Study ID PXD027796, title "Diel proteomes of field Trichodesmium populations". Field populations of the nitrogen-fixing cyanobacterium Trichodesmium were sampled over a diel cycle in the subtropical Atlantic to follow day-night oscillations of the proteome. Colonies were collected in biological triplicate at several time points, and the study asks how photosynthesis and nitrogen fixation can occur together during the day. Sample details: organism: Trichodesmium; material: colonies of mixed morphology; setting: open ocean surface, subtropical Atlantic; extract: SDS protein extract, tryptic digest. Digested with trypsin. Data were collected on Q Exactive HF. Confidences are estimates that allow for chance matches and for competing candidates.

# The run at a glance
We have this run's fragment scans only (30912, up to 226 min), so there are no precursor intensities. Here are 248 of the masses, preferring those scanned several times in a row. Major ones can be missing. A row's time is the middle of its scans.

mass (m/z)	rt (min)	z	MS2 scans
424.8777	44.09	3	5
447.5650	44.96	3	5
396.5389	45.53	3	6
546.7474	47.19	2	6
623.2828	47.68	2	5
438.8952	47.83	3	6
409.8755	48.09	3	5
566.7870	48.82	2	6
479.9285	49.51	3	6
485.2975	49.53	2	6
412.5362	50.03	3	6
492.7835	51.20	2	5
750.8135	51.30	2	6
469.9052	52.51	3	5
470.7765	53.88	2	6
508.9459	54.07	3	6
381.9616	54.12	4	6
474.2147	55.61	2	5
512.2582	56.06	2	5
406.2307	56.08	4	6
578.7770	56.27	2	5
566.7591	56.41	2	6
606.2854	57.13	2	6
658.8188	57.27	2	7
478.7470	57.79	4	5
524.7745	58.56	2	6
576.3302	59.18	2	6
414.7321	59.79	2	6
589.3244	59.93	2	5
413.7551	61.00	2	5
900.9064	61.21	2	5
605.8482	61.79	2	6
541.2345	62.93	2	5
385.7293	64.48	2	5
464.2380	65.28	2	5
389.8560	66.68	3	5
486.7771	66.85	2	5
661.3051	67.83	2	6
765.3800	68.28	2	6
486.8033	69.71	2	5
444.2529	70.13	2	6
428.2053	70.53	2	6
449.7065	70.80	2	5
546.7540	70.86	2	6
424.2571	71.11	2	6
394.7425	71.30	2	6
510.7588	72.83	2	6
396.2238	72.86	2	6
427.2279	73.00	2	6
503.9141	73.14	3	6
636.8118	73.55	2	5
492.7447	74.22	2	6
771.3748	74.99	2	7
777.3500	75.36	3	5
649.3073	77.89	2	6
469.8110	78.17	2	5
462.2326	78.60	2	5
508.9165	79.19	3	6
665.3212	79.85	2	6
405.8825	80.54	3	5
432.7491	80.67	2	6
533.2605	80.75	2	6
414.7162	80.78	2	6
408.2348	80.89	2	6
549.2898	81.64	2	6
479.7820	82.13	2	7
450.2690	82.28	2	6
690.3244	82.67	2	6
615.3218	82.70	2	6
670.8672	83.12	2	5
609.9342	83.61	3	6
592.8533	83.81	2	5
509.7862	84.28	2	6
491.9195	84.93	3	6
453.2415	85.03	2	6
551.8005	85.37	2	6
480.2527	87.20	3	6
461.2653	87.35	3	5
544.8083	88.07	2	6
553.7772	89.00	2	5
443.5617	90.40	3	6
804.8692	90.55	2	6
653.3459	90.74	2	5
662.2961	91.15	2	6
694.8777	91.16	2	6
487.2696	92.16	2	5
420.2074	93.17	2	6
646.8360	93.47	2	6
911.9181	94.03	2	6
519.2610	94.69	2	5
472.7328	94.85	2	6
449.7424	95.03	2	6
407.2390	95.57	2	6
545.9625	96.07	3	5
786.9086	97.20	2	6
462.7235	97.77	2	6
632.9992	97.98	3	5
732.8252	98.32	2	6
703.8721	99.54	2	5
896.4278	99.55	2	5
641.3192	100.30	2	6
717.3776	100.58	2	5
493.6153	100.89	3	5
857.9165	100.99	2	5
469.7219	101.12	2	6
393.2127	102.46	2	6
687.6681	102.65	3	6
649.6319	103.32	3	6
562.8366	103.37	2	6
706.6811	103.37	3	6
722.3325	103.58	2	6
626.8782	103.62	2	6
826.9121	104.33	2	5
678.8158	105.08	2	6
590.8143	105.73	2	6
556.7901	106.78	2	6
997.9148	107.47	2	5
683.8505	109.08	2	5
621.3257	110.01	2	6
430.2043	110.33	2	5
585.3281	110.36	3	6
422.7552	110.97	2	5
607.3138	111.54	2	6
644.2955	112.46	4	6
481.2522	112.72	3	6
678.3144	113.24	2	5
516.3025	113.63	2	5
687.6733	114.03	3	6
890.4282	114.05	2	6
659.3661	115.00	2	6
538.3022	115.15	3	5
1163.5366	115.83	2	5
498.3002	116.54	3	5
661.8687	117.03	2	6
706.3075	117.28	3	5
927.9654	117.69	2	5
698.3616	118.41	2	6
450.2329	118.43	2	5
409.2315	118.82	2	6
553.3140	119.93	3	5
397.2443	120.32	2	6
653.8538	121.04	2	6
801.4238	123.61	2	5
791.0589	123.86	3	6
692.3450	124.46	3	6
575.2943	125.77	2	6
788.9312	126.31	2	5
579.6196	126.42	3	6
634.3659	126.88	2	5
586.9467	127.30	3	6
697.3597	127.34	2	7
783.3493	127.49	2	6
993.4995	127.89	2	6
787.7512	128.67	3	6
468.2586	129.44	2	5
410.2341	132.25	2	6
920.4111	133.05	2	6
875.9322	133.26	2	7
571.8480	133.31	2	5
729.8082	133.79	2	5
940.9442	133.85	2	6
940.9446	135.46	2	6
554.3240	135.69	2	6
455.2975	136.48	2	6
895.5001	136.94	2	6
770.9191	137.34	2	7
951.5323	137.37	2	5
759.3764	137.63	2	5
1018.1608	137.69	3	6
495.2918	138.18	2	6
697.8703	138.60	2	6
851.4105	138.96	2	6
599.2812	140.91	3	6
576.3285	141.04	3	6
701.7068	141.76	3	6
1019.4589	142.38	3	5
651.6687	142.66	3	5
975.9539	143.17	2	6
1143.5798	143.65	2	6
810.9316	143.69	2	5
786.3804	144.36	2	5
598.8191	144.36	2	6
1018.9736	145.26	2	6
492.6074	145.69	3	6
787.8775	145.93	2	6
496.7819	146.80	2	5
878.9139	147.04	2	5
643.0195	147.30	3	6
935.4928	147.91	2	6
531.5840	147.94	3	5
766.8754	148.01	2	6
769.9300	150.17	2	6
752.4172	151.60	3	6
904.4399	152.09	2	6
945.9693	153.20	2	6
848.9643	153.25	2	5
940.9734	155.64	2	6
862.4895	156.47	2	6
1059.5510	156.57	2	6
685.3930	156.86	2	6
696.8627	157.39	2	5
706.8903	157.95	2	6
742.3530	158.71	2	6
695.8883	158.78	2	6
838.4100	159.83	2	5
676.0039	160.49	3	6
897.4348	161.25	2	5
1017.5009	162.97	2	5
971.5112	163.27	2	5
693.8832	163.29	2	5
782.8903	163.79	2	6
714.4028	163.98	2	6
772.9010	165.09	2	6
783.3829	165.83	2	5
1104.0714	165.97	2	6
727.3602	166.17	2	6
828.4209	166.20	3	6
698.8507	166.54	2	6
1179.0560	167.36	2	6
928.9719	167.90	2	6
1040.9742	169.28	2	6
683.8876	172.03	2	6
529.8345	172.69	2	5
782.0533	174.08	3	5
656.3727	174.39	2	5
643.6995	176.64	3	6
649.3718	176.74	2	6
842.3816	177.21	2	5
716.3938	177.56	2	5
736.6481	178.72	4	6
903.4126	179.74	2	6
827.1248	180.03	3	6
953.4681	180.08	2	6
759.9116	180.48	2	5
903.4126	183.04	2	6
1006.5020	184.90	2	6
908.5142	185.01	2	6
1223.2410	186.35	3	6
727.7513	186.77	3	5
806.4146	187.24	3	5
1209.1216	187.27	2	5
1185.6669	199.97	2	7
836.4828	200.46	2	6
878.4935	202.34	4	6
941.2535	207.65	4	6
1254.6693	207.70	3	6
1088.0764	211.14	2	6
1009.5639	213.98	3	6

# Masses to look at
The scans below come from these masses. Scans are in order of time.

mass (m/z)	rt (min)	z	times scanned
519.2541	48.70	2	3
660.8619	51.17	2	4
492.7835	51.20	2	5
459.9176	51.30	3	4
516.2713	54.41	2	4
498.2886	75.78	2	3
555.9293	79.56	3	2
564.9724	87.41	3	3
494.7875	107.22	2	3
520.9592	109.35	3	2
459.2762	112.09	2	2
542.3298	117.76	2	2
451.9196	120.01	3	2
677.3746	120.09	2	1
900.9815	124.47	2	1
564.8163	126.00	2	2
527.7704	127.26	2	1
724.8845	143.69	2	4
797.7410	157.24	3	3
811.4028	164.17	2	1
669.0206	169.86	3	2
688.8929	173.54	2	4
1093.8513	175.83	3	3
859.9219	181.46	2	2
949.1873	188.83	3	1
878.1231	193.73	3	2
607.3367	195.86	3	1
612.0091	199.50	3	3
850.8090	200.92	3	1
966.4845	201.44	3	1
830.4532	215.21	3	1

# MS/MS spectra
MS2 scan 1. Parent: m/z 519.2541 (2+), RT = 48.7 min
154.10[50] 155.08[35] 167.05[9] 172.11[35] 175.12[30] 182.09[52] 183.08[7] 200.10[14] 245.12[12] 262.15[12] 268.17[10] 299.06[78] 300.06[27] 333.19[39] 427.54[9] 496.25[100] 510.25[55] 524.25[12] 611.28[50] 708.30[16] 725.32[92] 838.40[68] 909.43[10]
Interpreted peaks:
  175.12 y(1) +R
  262.15 y(2) +S
  333.19 y(3) +A
  496.25 y(4) +Y
  611.28 y(5) +D
  725.32 y(6) +N
  838.40 y(7) +I
  909.43 y(8) +A
  200.10 b(2) +QA
  245.12 y(2)-17
  708.30 y(6)-17
  182.09 b(2)-18
  183.08 b(2)-17
  524.25 b(5)-18
  172.11 a(2)
  510.25 p-18^2
Candidate: QAINDYASR, 0.99

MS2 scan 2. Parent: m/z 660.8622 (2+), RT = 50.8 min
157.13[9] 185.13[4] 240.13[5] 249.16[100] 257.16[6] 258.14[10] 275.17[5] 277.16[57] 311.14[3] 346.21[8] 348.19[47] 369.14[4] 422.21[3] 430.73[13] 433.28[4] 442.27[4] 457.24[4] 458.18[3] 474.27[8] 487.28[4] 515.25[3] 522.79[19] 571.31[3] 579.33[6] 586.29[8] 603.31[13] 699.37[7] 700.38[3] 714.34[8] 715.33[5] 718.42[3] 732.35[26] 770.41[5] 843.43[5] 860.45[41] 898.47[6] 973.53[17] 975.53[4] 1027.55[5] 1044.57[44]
Interpreted peaks:
  275.17 y(2) +QK
  346.21 y(3) +A
  474.27 y(4) +Q
  603.31 y(5) +E
  732.35 y(6) +E
  860.45 y(7) +K
  430.73 y(7)^2
  973.53 y(8) +I
  1044.57 y(9) +A
  522.79 y(9)^2
  579.33 y(10)^2 +I
  277.16 b(2) +YI
  348.19 b(3) +A
  718.42 b(6) +IKE
  257.16 y(2)-18
  258.14 y(2)-17
  457.24 y(4)-17
  586.29 y(5)-17
  714.34 y(6)-18
  715.33 y(6)-17
  843.43 y(7)-17
  422.21 y(7)-17^2
  1027.55 y(9)-17
  249.16 a(2)
  157.13 int. IA-28
  185.13 int. IA
  442.27 int. AIKE
  515.25 int. KEEQ
Candidate: YIAIKEEQAQK, 0.99

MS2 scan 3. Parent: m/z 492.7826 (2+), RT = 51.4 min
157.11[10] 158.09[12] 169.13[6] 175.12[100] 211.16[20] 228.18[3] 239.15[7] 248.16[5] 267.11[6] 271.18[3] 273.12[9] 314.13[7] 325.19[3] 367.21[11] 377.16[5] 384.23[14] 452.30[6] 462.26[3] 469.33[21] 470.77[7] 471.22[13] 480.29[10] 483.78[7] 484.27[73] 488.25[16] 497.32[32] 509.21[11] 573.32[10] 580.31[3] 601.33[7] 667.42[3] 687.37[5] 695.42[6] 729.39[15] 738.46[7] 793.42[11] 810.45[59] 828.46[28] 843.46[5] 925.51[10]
Interpreted peaks:
  175.12 y(1) +R
  488.25 y(4) +PTD
  601.33 y(5) +L
  729.39 y(6) +Q
  828.46 y(7) +V
  384.23 b(3) +RVQ
  497.32 b(4) +L
  695.42 b(6) +PT
  810.45 b(7) +D
  157.11 y(1)-18
  158.09 y(1)-17
  273.12 y(2)-17
  471.22 y(4)-17
  239.15 b(2)-17
  367.21 b(3)-17
  480.29 b(4)-17
  793.42 b(7)-17
  228.18 a(2)
  469.33 a(4)
  667.42 a(6)
  483.78 p-18^2
  484.27 p-17^2
  314.13 int. PTD
Candidate: RVQLPTDR, 0.99

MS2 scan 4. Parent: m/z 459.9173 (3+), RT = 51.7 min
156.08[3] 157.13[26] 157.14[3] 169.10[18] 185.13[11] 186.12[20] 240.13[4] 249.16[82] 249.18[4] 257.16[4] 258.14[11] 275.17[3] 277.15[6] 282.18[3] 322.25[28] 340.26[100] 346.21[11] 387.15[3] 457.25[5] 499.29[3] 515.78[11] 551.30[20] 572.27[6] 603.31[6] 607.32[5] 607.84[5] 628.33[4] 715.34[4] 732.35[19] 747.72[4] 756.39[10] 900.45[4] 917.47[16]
Relative to scan 2, the neutral mass is about 57.02 Da heavier. Recurring here: that scan's b(2), y(2), y(3), y(5) and y(6). Shifted by that mass, divided by the ion's charge: scan 2's y(7) to 917.47, y(9)^2 to 551.30, y(10)^2 to 607.84.
Interpreted peaks:
  275.17 y(2) +QK
  346.21 y(3) +A
  603.31 y(5) +EQ
  732.35 y(6) +E
  917.47 y(7) +K(cam)
  515.78 y(8)^2 +I
  551.30 y(9)^2 +A
  607.84 y(10)^2 +I
  277.15 b(2) +YI
  257.16 y(2)-18
  258.14 y(2)-17
  900.45 y(7)-17
  249.16 a(2)
  157.13 int. IA-28
  185.13 int. IA
  387.15 int. EEQ
  572.27 int. K(cam)EEQ
Candidate: YIAIK(cam)EEQAQK, 0.75

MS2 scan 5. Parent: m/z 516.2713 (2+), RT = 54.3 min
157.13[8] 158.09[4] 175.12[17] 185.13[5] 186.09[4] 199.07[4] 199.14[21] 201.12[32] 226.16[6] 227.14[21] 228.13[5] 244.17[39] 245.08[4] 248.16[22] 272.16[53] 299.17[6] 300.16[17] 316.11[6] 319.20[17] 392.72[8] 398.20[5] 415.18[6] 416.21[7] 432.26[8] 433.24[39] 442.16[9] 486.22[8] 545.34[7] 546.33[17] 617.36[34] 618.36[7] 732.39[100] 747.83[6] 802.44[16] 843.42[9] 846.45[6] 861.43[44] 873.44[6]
Interpreted peaks:
  248.16 y(2) +TK
  319.20 y(3) +A
  433.24 y(4) +N
  546.33 y(5) +I
  617.36 y(6) +A
  732.39 y(7) +D
  861.43 y(8) +E
  300.16 b(2) +(cam)-LE
  415.18 b(3) +D
  486.22 b(4) +A
  416.21 y(4)-17
  843.42 y(8)-18
  272.16 a(2)
  157.13 int. AI-28
  158.09 int. NA-28
  185.13 int. AI
  186.09 int. NA
  228.13 int. IN
  245.08 int. ED
  299.17 int. AIN
  316.11 int. EDA
Candidate: (cam)-LEDAINATK, 0.35; alternatively (cam)-IEDALNATK, 0.35; alternatively (cam)-LEDALNATK, 0.10
Leucine and isoleucine cannot be told apart here.

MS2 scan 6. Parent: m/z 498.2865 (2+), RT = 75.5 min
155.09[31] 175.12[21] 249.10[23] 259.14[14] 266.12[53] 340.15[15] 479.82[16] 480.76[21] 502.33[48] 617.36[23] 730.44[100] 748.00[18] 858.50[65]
Interpreted peaks:
  175.12 y(1) +R
  502.33 y(4) +LIT
  617.36 y(5) +D
  730.44 y(6) +L
  858.50 y(7) +Q
  266.12 b(2) +HQ
  259.14 y(2)-17
  249.10 b(2)-17
Candidate: HQLDLITR, 0.99

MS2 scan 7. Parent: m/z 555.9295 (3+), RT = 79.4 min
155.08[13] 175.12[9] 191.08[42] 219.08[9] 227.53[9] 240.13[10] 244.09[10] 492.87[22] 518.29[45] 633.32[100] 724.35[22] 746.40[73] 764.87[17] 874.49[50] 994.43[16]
Interpreted peaks:
  175.12 y(1) +R
  518.29 y(4) +E(me)LS
  633.32 y(5) +D
  746.40 y(6) +L
  874.49 y(7) +K
  724.35 y(12)^2
  219.08 b(2) +M(ox)A
  155.08 b(2)-64
  191.08 a(2)
  244.09 int. NE
Candidate: M(ox)ASDNEQKLDE(me)LSR, 0.35

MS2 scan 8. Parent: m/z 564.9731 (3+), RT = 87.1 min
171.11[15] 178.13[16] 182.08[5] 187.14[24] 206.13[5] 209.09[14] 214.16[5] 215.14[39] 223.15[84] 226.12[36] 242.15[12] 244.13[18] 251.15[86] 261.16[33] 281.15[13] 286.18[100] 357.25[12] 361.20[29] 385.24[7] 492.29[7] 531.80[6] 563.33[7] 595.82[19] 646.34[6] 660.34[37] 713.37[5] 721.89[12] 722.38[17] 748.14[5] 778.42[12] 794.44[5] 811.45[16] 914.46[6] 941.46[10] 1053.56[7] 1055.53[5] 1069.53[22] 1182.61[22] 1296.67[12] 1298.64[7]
Interpreted peaks: -
Candidate: no reliable match

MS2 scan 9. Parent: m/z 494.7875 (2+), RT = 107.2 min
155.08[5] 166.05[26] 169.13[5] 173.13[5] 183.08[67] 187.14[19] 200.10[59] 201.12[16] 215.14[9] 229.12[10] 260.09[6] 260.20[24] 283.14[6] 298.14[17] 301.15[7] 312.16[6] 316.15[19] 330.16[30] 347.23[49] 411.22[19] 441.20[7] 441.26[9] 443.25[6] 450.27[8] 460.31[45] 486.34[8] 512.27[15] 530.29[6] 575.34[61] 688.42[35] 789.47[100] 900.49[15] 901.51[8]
Interpreted peaks:
  260.20 y(2) +LK
  347.23 y(3) +S
  460.31 y(4) +L
  575.34 y(5) +D
  688.42 y(6) +I
  789.47 y(7) +T
  200.10 b(2) +AQ
  301.15 b(3) +T
  900.49 y(8)-17
  450.27 y(8)-18^2
  183.08 b(2)-17
  283.14 b(3)-18
  173.13 int. LS-28
  187.14 int. TI-28
  201.12 int. LS
  215.14 int. TI
  229.12 int. ID
  298.14 int. DLS-18
  312.16 int. TID-18
  316.15 int. DLS
  330.16 int. TID
  443.25 int. TIDL
Candidate: AQTIDLSLK, 0.99

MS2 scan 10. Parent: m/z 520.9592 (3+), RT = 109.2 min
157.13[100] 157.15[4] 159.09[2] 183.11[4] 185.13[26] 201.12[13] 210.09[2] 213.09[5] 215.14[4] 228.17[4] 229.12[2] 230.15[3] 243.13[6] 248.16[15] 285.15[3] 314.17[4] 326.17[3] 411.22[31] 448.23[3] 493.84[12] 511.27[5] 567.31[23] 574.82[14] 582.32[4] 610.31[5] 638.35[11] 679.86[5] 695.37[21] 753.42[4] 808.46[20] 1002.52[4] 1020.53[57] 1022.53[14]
Interpreted peaks:
  248.16 y(2) +TK
  411.22 y(3) +Y
  567.31 y(5) +GV
  638.35 y(6) +A
  695.37 y(7) +G
  808.46 y(8) +L
  1020.53 y(10) +PD
  574.82 y(11)^2 +K
  185.13 b(2) +AL
  314.17 b(3) +E
  753.42 b(7)
  230.15 y(2)-18
  1002.52 y(10)-18
  679.86 y(13)-18^2
  157.13 a(2)
  201.12 int. EV-28
  213.09 int. PD
  215.14 int. LE-28
  228.17 int. VK
  229.12 int. EV
  243.13 int. LE
  285.15 int. GAGV
  326.17 int. PDL
Candidate: ALEVKPDLGAGVYTK, 0.99

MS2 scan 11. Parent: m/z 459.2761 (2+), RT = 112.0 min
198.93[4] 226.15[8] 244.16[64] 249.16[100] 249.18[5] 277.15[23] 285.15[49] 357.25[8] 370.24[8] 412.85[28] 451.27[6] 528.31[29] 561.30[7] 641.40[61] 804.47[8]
Interpreted peaks:
  244.16 y(2) +PK
  357.25 y(3) +L
  528.31 y(5) +GN
  641.40 y(6) +I
  277.15 b(2) +LY
  561.30 b(5) +IGN
  226.15 y(2)-18
  249.16 a(2)
  285.15 int. IGN
Candidate: LYIGNLPK, 0.98

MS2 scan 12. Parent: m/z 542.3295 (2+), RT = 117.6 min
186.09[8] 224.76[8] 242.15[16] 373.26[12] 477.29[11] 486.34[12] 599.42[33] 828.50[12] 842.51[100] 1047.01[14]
Interpreted peaks:
  373.26 y(3) +VVR
  486.34 y(4) +L
  599.42 y(5) +L
  842.51 y(8) +AGD
  242.15 b(2) +LQ
Candidate: LQAGDLLVVR, 0.90

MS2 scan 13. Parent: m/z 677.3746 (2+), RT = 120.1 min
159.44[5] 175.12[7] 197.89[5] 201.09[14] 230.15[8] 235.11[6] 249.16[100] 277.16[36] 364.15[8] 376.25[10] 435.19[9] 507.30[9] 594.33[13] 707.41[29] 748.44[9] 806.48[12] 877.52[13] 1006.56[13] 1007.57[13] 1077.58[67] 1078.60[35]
Interpreted peaks:
  376.25 y(3) +TKK
  507.30 y(4) +M
  594.33 y(5) +S
  707.41 y(6) +L
  806.48 y(7) +V
  877.52 y(8) +A
  1006.56 y(9) +E
  1077.58 y(10) +A
  277.16 b(2) +IY
  249.16 a(2)
  201.09 int. AE
  230.15 int. TK
  235.11 int. YA
  364.15 int. YAE
  435.19 int. YAEA
  1007.57 y(9) M+1
Candidate: IYAEAVLSMTKK, 0.99

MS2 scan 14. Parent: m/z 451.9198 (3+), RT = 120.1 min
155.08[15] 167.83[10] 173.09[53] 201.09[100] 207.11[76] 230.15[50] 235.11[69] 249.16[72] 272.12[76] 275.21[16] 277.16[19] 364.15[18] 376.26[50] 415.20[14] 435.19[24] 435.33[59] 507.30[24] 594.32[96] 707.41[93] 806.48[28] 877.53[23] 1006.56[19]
Same neutral mass as scan 13, in a different charge state and at about the same time. The peaks in common include that scan's b(2), y(3), y(4), y(5), y(6), y(7), y(8) and y(9).
Interpreted peaks:
  275.21 y(2) +KK
  376.26 y(3) +T
  507.30 y(4) +M
  594.32 y(5) +S
  707.41 y(6) +L
  806.48 y(7) +V
  877.53 y(8) +A
  1006.56 y(9) +E
  277.16 b(2) +IY
  249.16 a(2)
  173.09 int. AE-28
  201.09 int. AE
  207.11 int. YA-28
  230.15 int. TK
  235.11 int. YA
  272.12 int. AEA
Candidate: IYAEAVLSMTKK, 0.99

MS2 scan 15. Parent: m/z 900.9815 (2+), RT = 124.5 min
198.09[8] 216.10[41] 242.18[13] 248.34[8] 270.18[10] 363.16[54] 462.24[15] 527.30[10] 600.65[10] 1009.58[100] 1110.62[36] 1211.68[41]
Interpreted peaks:
  1009.58 y(11)
  1110.62 y(12) +T
  1211.68 y(13) +T
  216.10 b(2) +(cam)-TG
  363.16 b(3) +F
  462.24 b(4) +V
  198.09 b(2)-18
  270.18 int. AVV
Candidate: (cam)-TGFVQTTPPAVVTVGGGR, 0.40

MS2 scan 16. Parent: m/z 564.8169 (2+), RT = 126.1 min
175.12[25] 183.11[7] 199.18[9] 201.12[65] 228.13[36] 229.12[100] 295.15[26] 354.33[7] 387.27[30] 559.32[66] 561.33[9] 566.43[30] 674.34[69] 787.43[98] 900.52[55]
Interpreted peaks:
  175.12 y(1) +R
  387.27 y(3) +IV
  559.32 y(5) +GD
  674.34 y(6) +D
  787.43 y(7) +L
  900.52 y(8) +I
  229.12 b(2) +VE
  201.12 a(2)
Candidate: VEILDGDIVR, 0.99

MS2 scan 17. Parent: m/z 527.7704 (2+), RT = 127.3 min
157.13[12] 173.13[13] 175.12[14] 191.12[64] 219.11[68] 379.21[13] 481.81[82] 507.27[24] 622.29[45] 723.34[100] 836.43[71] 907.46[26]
Interpreted peaks:
  175.12 y(1) +R
  379.21 y(3) +FG
  507.27 y(4) +Q
  622.29 y(5) +D
  723.34 y(6) +T
  836.43 y(7) +L
  907.46 y(8) +A
  219.11 b(2) +FA
  191.12 a(2)
Candidate: FALTDQFGR, 0.99

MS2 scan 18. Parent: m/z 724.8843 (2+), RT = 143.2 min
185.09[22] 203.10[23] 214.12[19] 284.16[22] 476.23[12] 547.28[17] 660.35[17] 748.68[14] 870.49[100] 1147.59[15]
Interpreted peaks:
  476.23 y(4)
  547.28 y(5) +A
  660.35 y(6) +L
  870.49 y(8) +PI
  1147.59 y(10) +NY
  203.10 b(2) +TT
  185.09 b(2)-18
  284.16 b(3)-18
  214.12 int. VN
Candidate: TTVNYPILADVDK, 0.99

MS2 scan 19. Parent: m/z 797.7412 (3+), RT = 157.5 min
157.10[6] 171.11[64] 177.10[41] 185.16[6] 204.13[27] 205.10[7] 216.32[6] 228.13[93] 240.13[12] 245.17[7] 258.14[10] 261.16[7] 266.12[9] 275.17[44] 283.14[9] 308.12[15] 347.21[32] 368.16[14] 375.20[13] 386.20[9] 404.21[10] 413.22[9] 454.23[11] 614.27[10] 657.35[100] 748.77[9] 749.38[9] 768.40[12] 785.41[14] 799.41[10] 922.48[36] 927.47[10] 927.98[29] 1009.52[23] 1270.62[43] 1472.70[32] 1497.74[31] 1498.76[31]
Interpreted peaks:
  204.13 y(2) +GK
  275.17 y(3) +A
  404.21 y(4) +E
  657.35 y(7) +PGV
  785.41 y(8) +Q
  922.48 y(9) +H
  1270.62 y(12) +NAY
  1497.74 y(14) +NI
  749.38 y(14)^2
  927.47 y(18)^2
  171.11 b(2) +AV
  228.13 b(3) +G
  375.20 b(4) +F
  258.14 y(3)-17
  386.20 y(4)-18
  768.40 y(8)-17
  347.21 a(4)
  157.10 int. VG
  177.10 int. GF-28
  205.10 int. GF
  266.12 int. HQ
  308.12 int. YGS
  368.16 int. GFY
  454.23 int. PGVEA
  1498.76 y(14) M+1
Candidate: AVGFYGSLVNINAYHQPGVEAGK, 0.99

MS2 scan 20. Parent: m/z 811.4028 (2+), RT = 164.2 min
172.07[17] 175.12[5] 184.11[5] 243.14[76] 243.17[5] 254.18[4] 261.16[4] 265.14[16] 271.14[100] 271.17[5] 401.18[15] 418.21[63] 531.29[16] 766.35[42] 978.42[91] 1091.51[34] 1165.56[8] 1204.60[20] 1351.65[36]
Interpreted peaks:
  175.12 y(1) +R
  766.35 y(7)
  978.42 y(9) +PD
  1091.51 y(10) +L
  1204.60 y(11) +L
  1351.65 y(12) +F
  172.07 b(1) +(cam)-N
  271.14 b(2) +V
  418.21 b(3) +F
  531.29 b(4) +L
  401.18 b(3)-17
  243.14 a(2)
  261.16 int. FL
Candidate: (cam)-NVFLLPDGNGEFSR, 0.85

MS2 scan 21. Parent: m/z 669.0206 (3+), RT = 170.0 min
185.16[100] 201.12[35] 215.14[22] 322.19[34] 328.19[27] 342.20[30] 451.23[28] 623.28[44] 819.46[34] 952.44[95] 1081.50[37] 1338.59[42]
Interpreted peaks:
  322.19 y(2) +FR
  451.23 y(3) +E
  623.28 y(5) +GD
  952.44 y(8) +TID
  328.19 b(3) +LVD
  185.16 a(2)
  215.14 int. TI
  342.20 int. DLL
Candidate: LVDLLIEKETIDGDEFR, 0.90

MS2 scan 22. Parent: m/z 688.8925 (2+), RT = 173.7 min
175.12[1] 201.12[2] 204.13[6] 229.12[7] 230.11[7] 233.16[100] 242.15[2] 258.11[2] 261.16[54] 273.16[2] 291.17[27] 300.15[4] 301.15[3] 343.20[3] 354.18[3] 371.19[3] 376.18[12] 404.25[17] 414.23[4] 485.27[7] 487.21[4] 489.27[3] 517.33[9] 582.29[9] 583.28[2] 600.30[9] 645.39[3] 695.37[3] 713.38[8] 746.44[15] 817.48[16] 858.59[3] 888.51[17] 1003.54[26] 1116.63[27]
Interpreted peaks:
  204.13 y(2) +GK
  291.17 y(3) +S
  404.25 y(4) +L
  517.33 y(5) +I
  645.39 y(6) +Q
  746.44 y(7) +T
  817.48 y(8) +A
  888.51 y(9) +A
  1003.54 y(10) +N(deam)
  1116.63 y(11) +L
  261.16 b(2) +IF
  489.27 b(4) +LN(deam)
  273.16 y(3)-18
  233.16 a(2)
  201.12 int. LS
  229.12 int. LN(deam)
  230.11 int. TQ
  242.15 int. QI
  258.11 int. N(deam)AA
  300.15 int. LN(deam)A
  301.15 int. ATQ
  343.20 int. TQI
  371.19 int. LN(deam)AA
  376.18 int. FLN(deam)
  414.23 int. ATQI
Candidate: IFLN(deam)AATQILSGK, 0.99

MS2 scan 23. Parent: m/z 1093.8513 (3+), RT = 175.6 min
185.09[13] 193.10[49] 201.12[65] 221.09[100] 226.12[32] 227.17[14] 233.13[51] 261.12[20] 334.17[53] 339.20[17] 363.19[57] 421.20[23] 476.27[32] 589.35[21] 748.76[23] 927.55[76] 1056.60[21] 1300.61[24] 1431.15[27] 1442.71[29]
Interpreted peaks:
  363.19 y(3) +TDK
  476.27 y(4) +I
  589.35 y(5) +L
  927.55 y(8) +PQI
  1056.60 y(9) +E
  221.09 b(2) +GY
  334.17 b(3) +I
  421.20 b(4) +S
  193.10 a(2)
  185.09 int. SP
  201.12 int. IS
  226.12 int. PQ
  227.17 int. IL
  233.13 int. PY-28
  261.12 int. PY
  339.20 int. PQI
Candidate: GYISPYFATDM(ox)ERM(ox)EASLEEPQILITDK, 0.90

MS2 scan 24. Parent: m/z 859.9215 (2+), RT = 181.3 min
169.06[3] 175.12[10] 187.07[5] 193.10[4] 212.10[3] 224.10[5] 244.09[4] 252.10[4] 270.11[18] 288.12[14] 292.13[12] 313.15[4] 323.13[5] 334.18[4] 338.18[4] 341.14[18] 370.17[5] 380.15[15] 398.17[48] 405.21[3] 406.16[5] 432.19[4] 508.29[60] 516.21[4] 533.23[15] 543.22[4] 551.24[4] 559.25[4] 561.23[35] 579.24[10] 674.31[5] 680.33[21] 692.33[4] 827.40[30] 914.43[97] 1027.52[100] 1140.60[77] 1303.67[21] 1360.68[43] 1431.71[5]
Interpreted peaks:
  175.12 y(1) +R
  338.18 y(2) +Y
  1027.52 y(9)
  1140.60 y(10) +I
  1303.67 y(11) +Y
  1360.68 y(12) +G
  187.07 b(2) +EG
  288.12 b(3) +T
  579.24 b(6) +AGY
  692.33 b(7) +I
  169.06 b(2)-18
  270.11 b(3)-18
  341.14 b(4)-18
  398.17 b(5)-18
  561.23 b(6)-18
  674.31 b(7)-18
  551.24 a(6)
  244.09 int. GDA
  292.13 int. AGY
  334.18 int. GYI
  405.21 int. AGYI
Candidate: EGTAGYIVSFGDALYR, 0.99

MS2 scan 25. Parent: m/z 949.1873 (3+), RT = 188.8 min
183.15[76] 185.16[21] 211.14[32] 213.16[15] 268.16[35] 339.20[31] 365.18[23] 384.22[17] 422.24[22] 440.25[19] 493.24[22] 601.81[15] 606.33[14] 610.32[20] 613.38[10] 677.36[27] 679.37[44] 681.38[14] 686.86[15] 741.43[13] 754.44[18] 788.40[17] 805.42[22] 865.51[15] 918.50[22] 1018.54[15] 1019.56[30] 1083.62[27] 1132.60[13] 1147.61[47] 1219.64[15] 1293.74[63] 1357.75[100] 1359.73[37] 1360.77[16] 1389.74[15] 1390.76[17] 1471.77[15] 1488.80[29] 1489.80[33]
Interpreted peaks:
  365.18 y(3) +AM(ox)K
  493.24 y(4) +Q
  606.33 y(5) +I
  677.36 y(6) +A
  805.42 y(7) +Q
  1147.61 y(11)
  1357.75 y(13) +PI
  679.37 y(13)^2
  213.16 b(2) +VL
  384.22 b(4) +NG
  754.44 b(7) +LKE
  1018.54 b(9) +TY
  1132.60 b(10) +N
  610.32 b(11)^2 +S
  1389.74 b(13) +LG
  1488.80 b(14) +V
  788.40 y(7)-17
  1293.74 y(13)-64
  601.81 b(11)-17^2
  686.86 b(13)-17^2
  1471.77 b(14)-17
  185.16 a(2)
  183.15 int. PI-28
  211.14 int. PI
  1390.76 b(13) M+1
  1489.80 b(14) M+1
Candidate: VLNGLKETYNSLGVPIAATVQAIQAM(ox)K, 0.99

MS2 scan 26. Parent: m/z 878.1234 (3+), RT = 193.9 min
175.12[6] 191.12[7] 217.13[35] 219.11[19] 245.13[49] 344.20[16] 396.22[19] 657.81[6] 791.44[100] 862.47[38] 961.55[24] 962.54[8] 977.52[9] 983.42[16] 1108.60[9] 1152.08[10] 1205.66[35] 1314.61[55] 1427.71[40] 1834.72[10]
Interpreted peaks:
  175.12 y(1) +R
  791.44 y(7)
  396.22 y(7)^2
  862.47 y(8) +A
  961.55 y(9) +V
  1108.60 y(10) +F
  1205.66 y(11) +P
  219.11 b(2) +FA
  1314.61 b(11)
  657.81 b(11)^2
  1427.71 b(12) +I
  191.12 a(2)
  217.13 int. PF-28
  245.13 int. PF
  344.20 int. PFV
Candidate: FALTDQFGRYDIPFVAPGTYVVR, 0.90

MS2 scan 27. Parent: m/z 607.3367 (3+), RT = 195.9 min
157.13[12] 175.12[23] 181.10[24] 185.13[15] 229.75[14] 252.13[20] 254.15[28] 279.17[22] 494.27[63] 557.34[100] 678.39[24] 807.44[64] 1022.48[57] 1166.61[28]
Interpreted peaks:
  175.12 y(1) +R
  494.27 y(4) +TFA
  678.39 y(6) +AL
  807.44 y(7) +E
  1166.61 y(10) +PYV
  185.13 b(2) +AL
  254.15 b(3)-18
  157.13 a(2)
Candidate: ALSLPTAPYVEALTFAR, 0.90

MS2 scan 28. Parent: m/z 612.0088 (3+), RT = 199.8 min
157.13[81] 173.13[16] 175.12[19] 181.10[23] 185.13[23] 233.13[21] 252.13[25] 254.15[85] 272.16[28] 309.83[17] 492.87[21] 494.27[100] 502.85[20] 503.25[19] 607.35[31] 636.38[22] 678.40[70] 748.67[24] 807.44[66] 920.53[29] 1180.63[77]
Interpreted peaks: -
Candidate: no peptide assigned

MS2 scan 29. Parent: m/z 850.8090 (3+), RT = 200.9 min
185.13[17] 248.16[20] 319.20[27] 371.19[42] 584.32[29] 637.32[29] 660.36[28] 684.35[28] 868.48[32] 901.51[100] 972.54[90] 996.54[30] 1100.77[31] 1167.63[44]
Interpreted peaks:
  248.16 y(2) +TK
  319.20 y(3) +A
  660.36 y(6) +NNI
  901.51 y(9) +GAI
  972.54 y(10) +A
  185.13 b(2) +AI
  371.19 b(4) +AD
  1167.63 b(11)
  584.32 b(11)^2
  684.35 int. PSKEEL
Candidate: AIADLPSKEELLAQVAGAINNIATK, 0.90

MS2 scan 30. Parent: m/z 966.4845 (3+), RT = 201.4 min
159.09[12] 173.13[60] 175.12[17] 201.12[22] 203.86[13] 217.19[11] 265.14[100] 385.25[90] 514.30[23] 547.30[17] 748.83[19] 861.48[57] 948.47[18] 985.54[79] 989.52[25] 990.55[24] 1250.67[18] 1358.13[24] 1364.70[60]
Interpreted peaks:
  175.12 y(1) +R
  385.25 y(3) +PL
  514.30 y(4) +E
  861.48 y(7) +SFL
  989.52 y(8) +Q
  1250.67 y(10) +NF
  1364.70 y(11) +N
  201.12 b(2) +SL
  948.47 b(8)
  173.13 a(2)
Candidate: SLEEFKDVTENQINNFQSFLEPLR, 0.90

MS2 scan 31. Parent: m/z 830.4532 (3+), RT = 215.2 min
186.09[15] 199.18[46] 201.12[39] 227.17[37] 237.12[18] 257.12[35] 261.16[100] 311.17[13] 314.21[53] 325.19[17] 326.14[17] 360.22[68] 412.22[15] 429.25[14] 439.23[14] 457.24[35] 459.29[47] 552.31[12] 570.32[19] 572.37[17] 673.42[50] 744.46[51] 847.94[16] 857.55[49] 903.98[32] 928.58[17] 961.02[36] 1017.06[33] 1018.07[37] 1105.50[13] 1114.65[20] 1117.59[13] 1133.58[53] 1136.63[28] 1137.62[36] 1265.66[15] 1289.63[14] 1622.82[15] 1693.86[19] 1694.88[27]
Interpreted peaks:
  261.16 y(2) +NK
  360.22 y(3) +V
  459.29 y(4) +V
  572.37 y(5) +L
  673.42 y(6) +T
  744.46 y(7) +A
  857.55 y(8) +L
  928.58 y(9) +A
  1136.63 y(11) +GE(na)
  1265.66 y(12) +E
  1622.82 y(15) +EDI
  1693.86 y(16) +A
  903.98 y(17)^2 +I
  1017.06 y(19)^2 +LI
  257.12 b(3) +AGQ
  457.24 b(5) +SL
  570.32 b(6) +L
  326.14 b(4)-18
  439.23 b(5)-18
  552.31 b(6)-18
  429.25 a(5)
  186.09 int. GQ
  199.18 int. LL-28
  201.12 int. SL
  227.17 int. LL
  314.21 int. SLL
  1137.62 y(11) M+1
Candidate: AGQSLLIIAEDIEGEALATLVVNK and a sodium ion in place of a proton (+21.982 Da), position not fixed by the fragments, 0.90

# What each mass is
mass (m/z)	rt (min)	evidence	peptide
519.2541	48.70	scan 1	QAINDYASR
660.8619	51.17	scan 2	YIAIKEEQAQK
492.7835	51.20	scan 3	RVQLPTDR
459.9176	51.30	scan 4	YIAIK(cam)EEQAQK (uncertain)
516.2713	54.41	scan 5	(cam)-LEDAINATK (I or L uncertain)
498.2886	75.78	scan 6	HQLDLITR
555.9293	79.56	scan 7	M(ox)ASDNEQKLDE(me)LSR (only a guess)
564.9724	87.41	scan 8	unknown
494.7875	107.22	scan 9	AQTIDLSLK
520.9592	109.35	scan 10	ALEVKPDLGAGVYTK
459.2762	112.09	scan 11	LYIGNLPK
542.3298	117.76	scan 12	LQAGDLLVVR
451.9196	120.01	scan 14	IYAEAVLSMTKK
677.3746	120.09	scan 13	IYAEAVLSMTKK
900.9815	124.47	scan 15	(cam)-TGFVQTTPPAVVTVGGGR (only a guess)
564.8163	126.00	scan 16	VEILDGDIVR
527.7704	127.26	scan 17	FALTDQFGR
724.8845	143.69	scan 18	TTVNYPILADVDK
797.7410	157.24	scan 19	AVGFYGSLVNINAYHQPGVEAGK
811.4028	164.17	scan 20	(cam)-NVFLLPDGNGEFSR
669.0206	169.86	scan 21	LVDLLIEKETIDGDEFR
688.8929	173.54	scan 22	IFLN(deam)AATQILSGK
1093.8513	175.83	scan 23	GYISPYFATDM(ox)ERM(ox)EASLEEPQILITDK
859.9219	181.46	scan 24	EGTAGYIVSFGDALYR
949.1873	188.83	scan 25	VLNGLKETYNSLGVPIAATVQAIQAM(ox)K
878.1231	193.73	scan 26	FALTDQFGRYDIPFVAPGTYVVR
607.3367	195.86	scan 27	ALSLPTAPYVEALTFAR
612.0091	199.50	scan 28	unknown
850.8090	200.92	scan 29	AIADLPSKEELLAQVAGAINNIATK
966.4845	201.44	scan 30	SLEEFKDVTENQINNFQSFLEPLR
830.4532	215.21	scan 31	AGQSLLIIAEDIEGEALATLVVNK with a sodium ion in place of a proton (+21.982 Da) (unlocalised)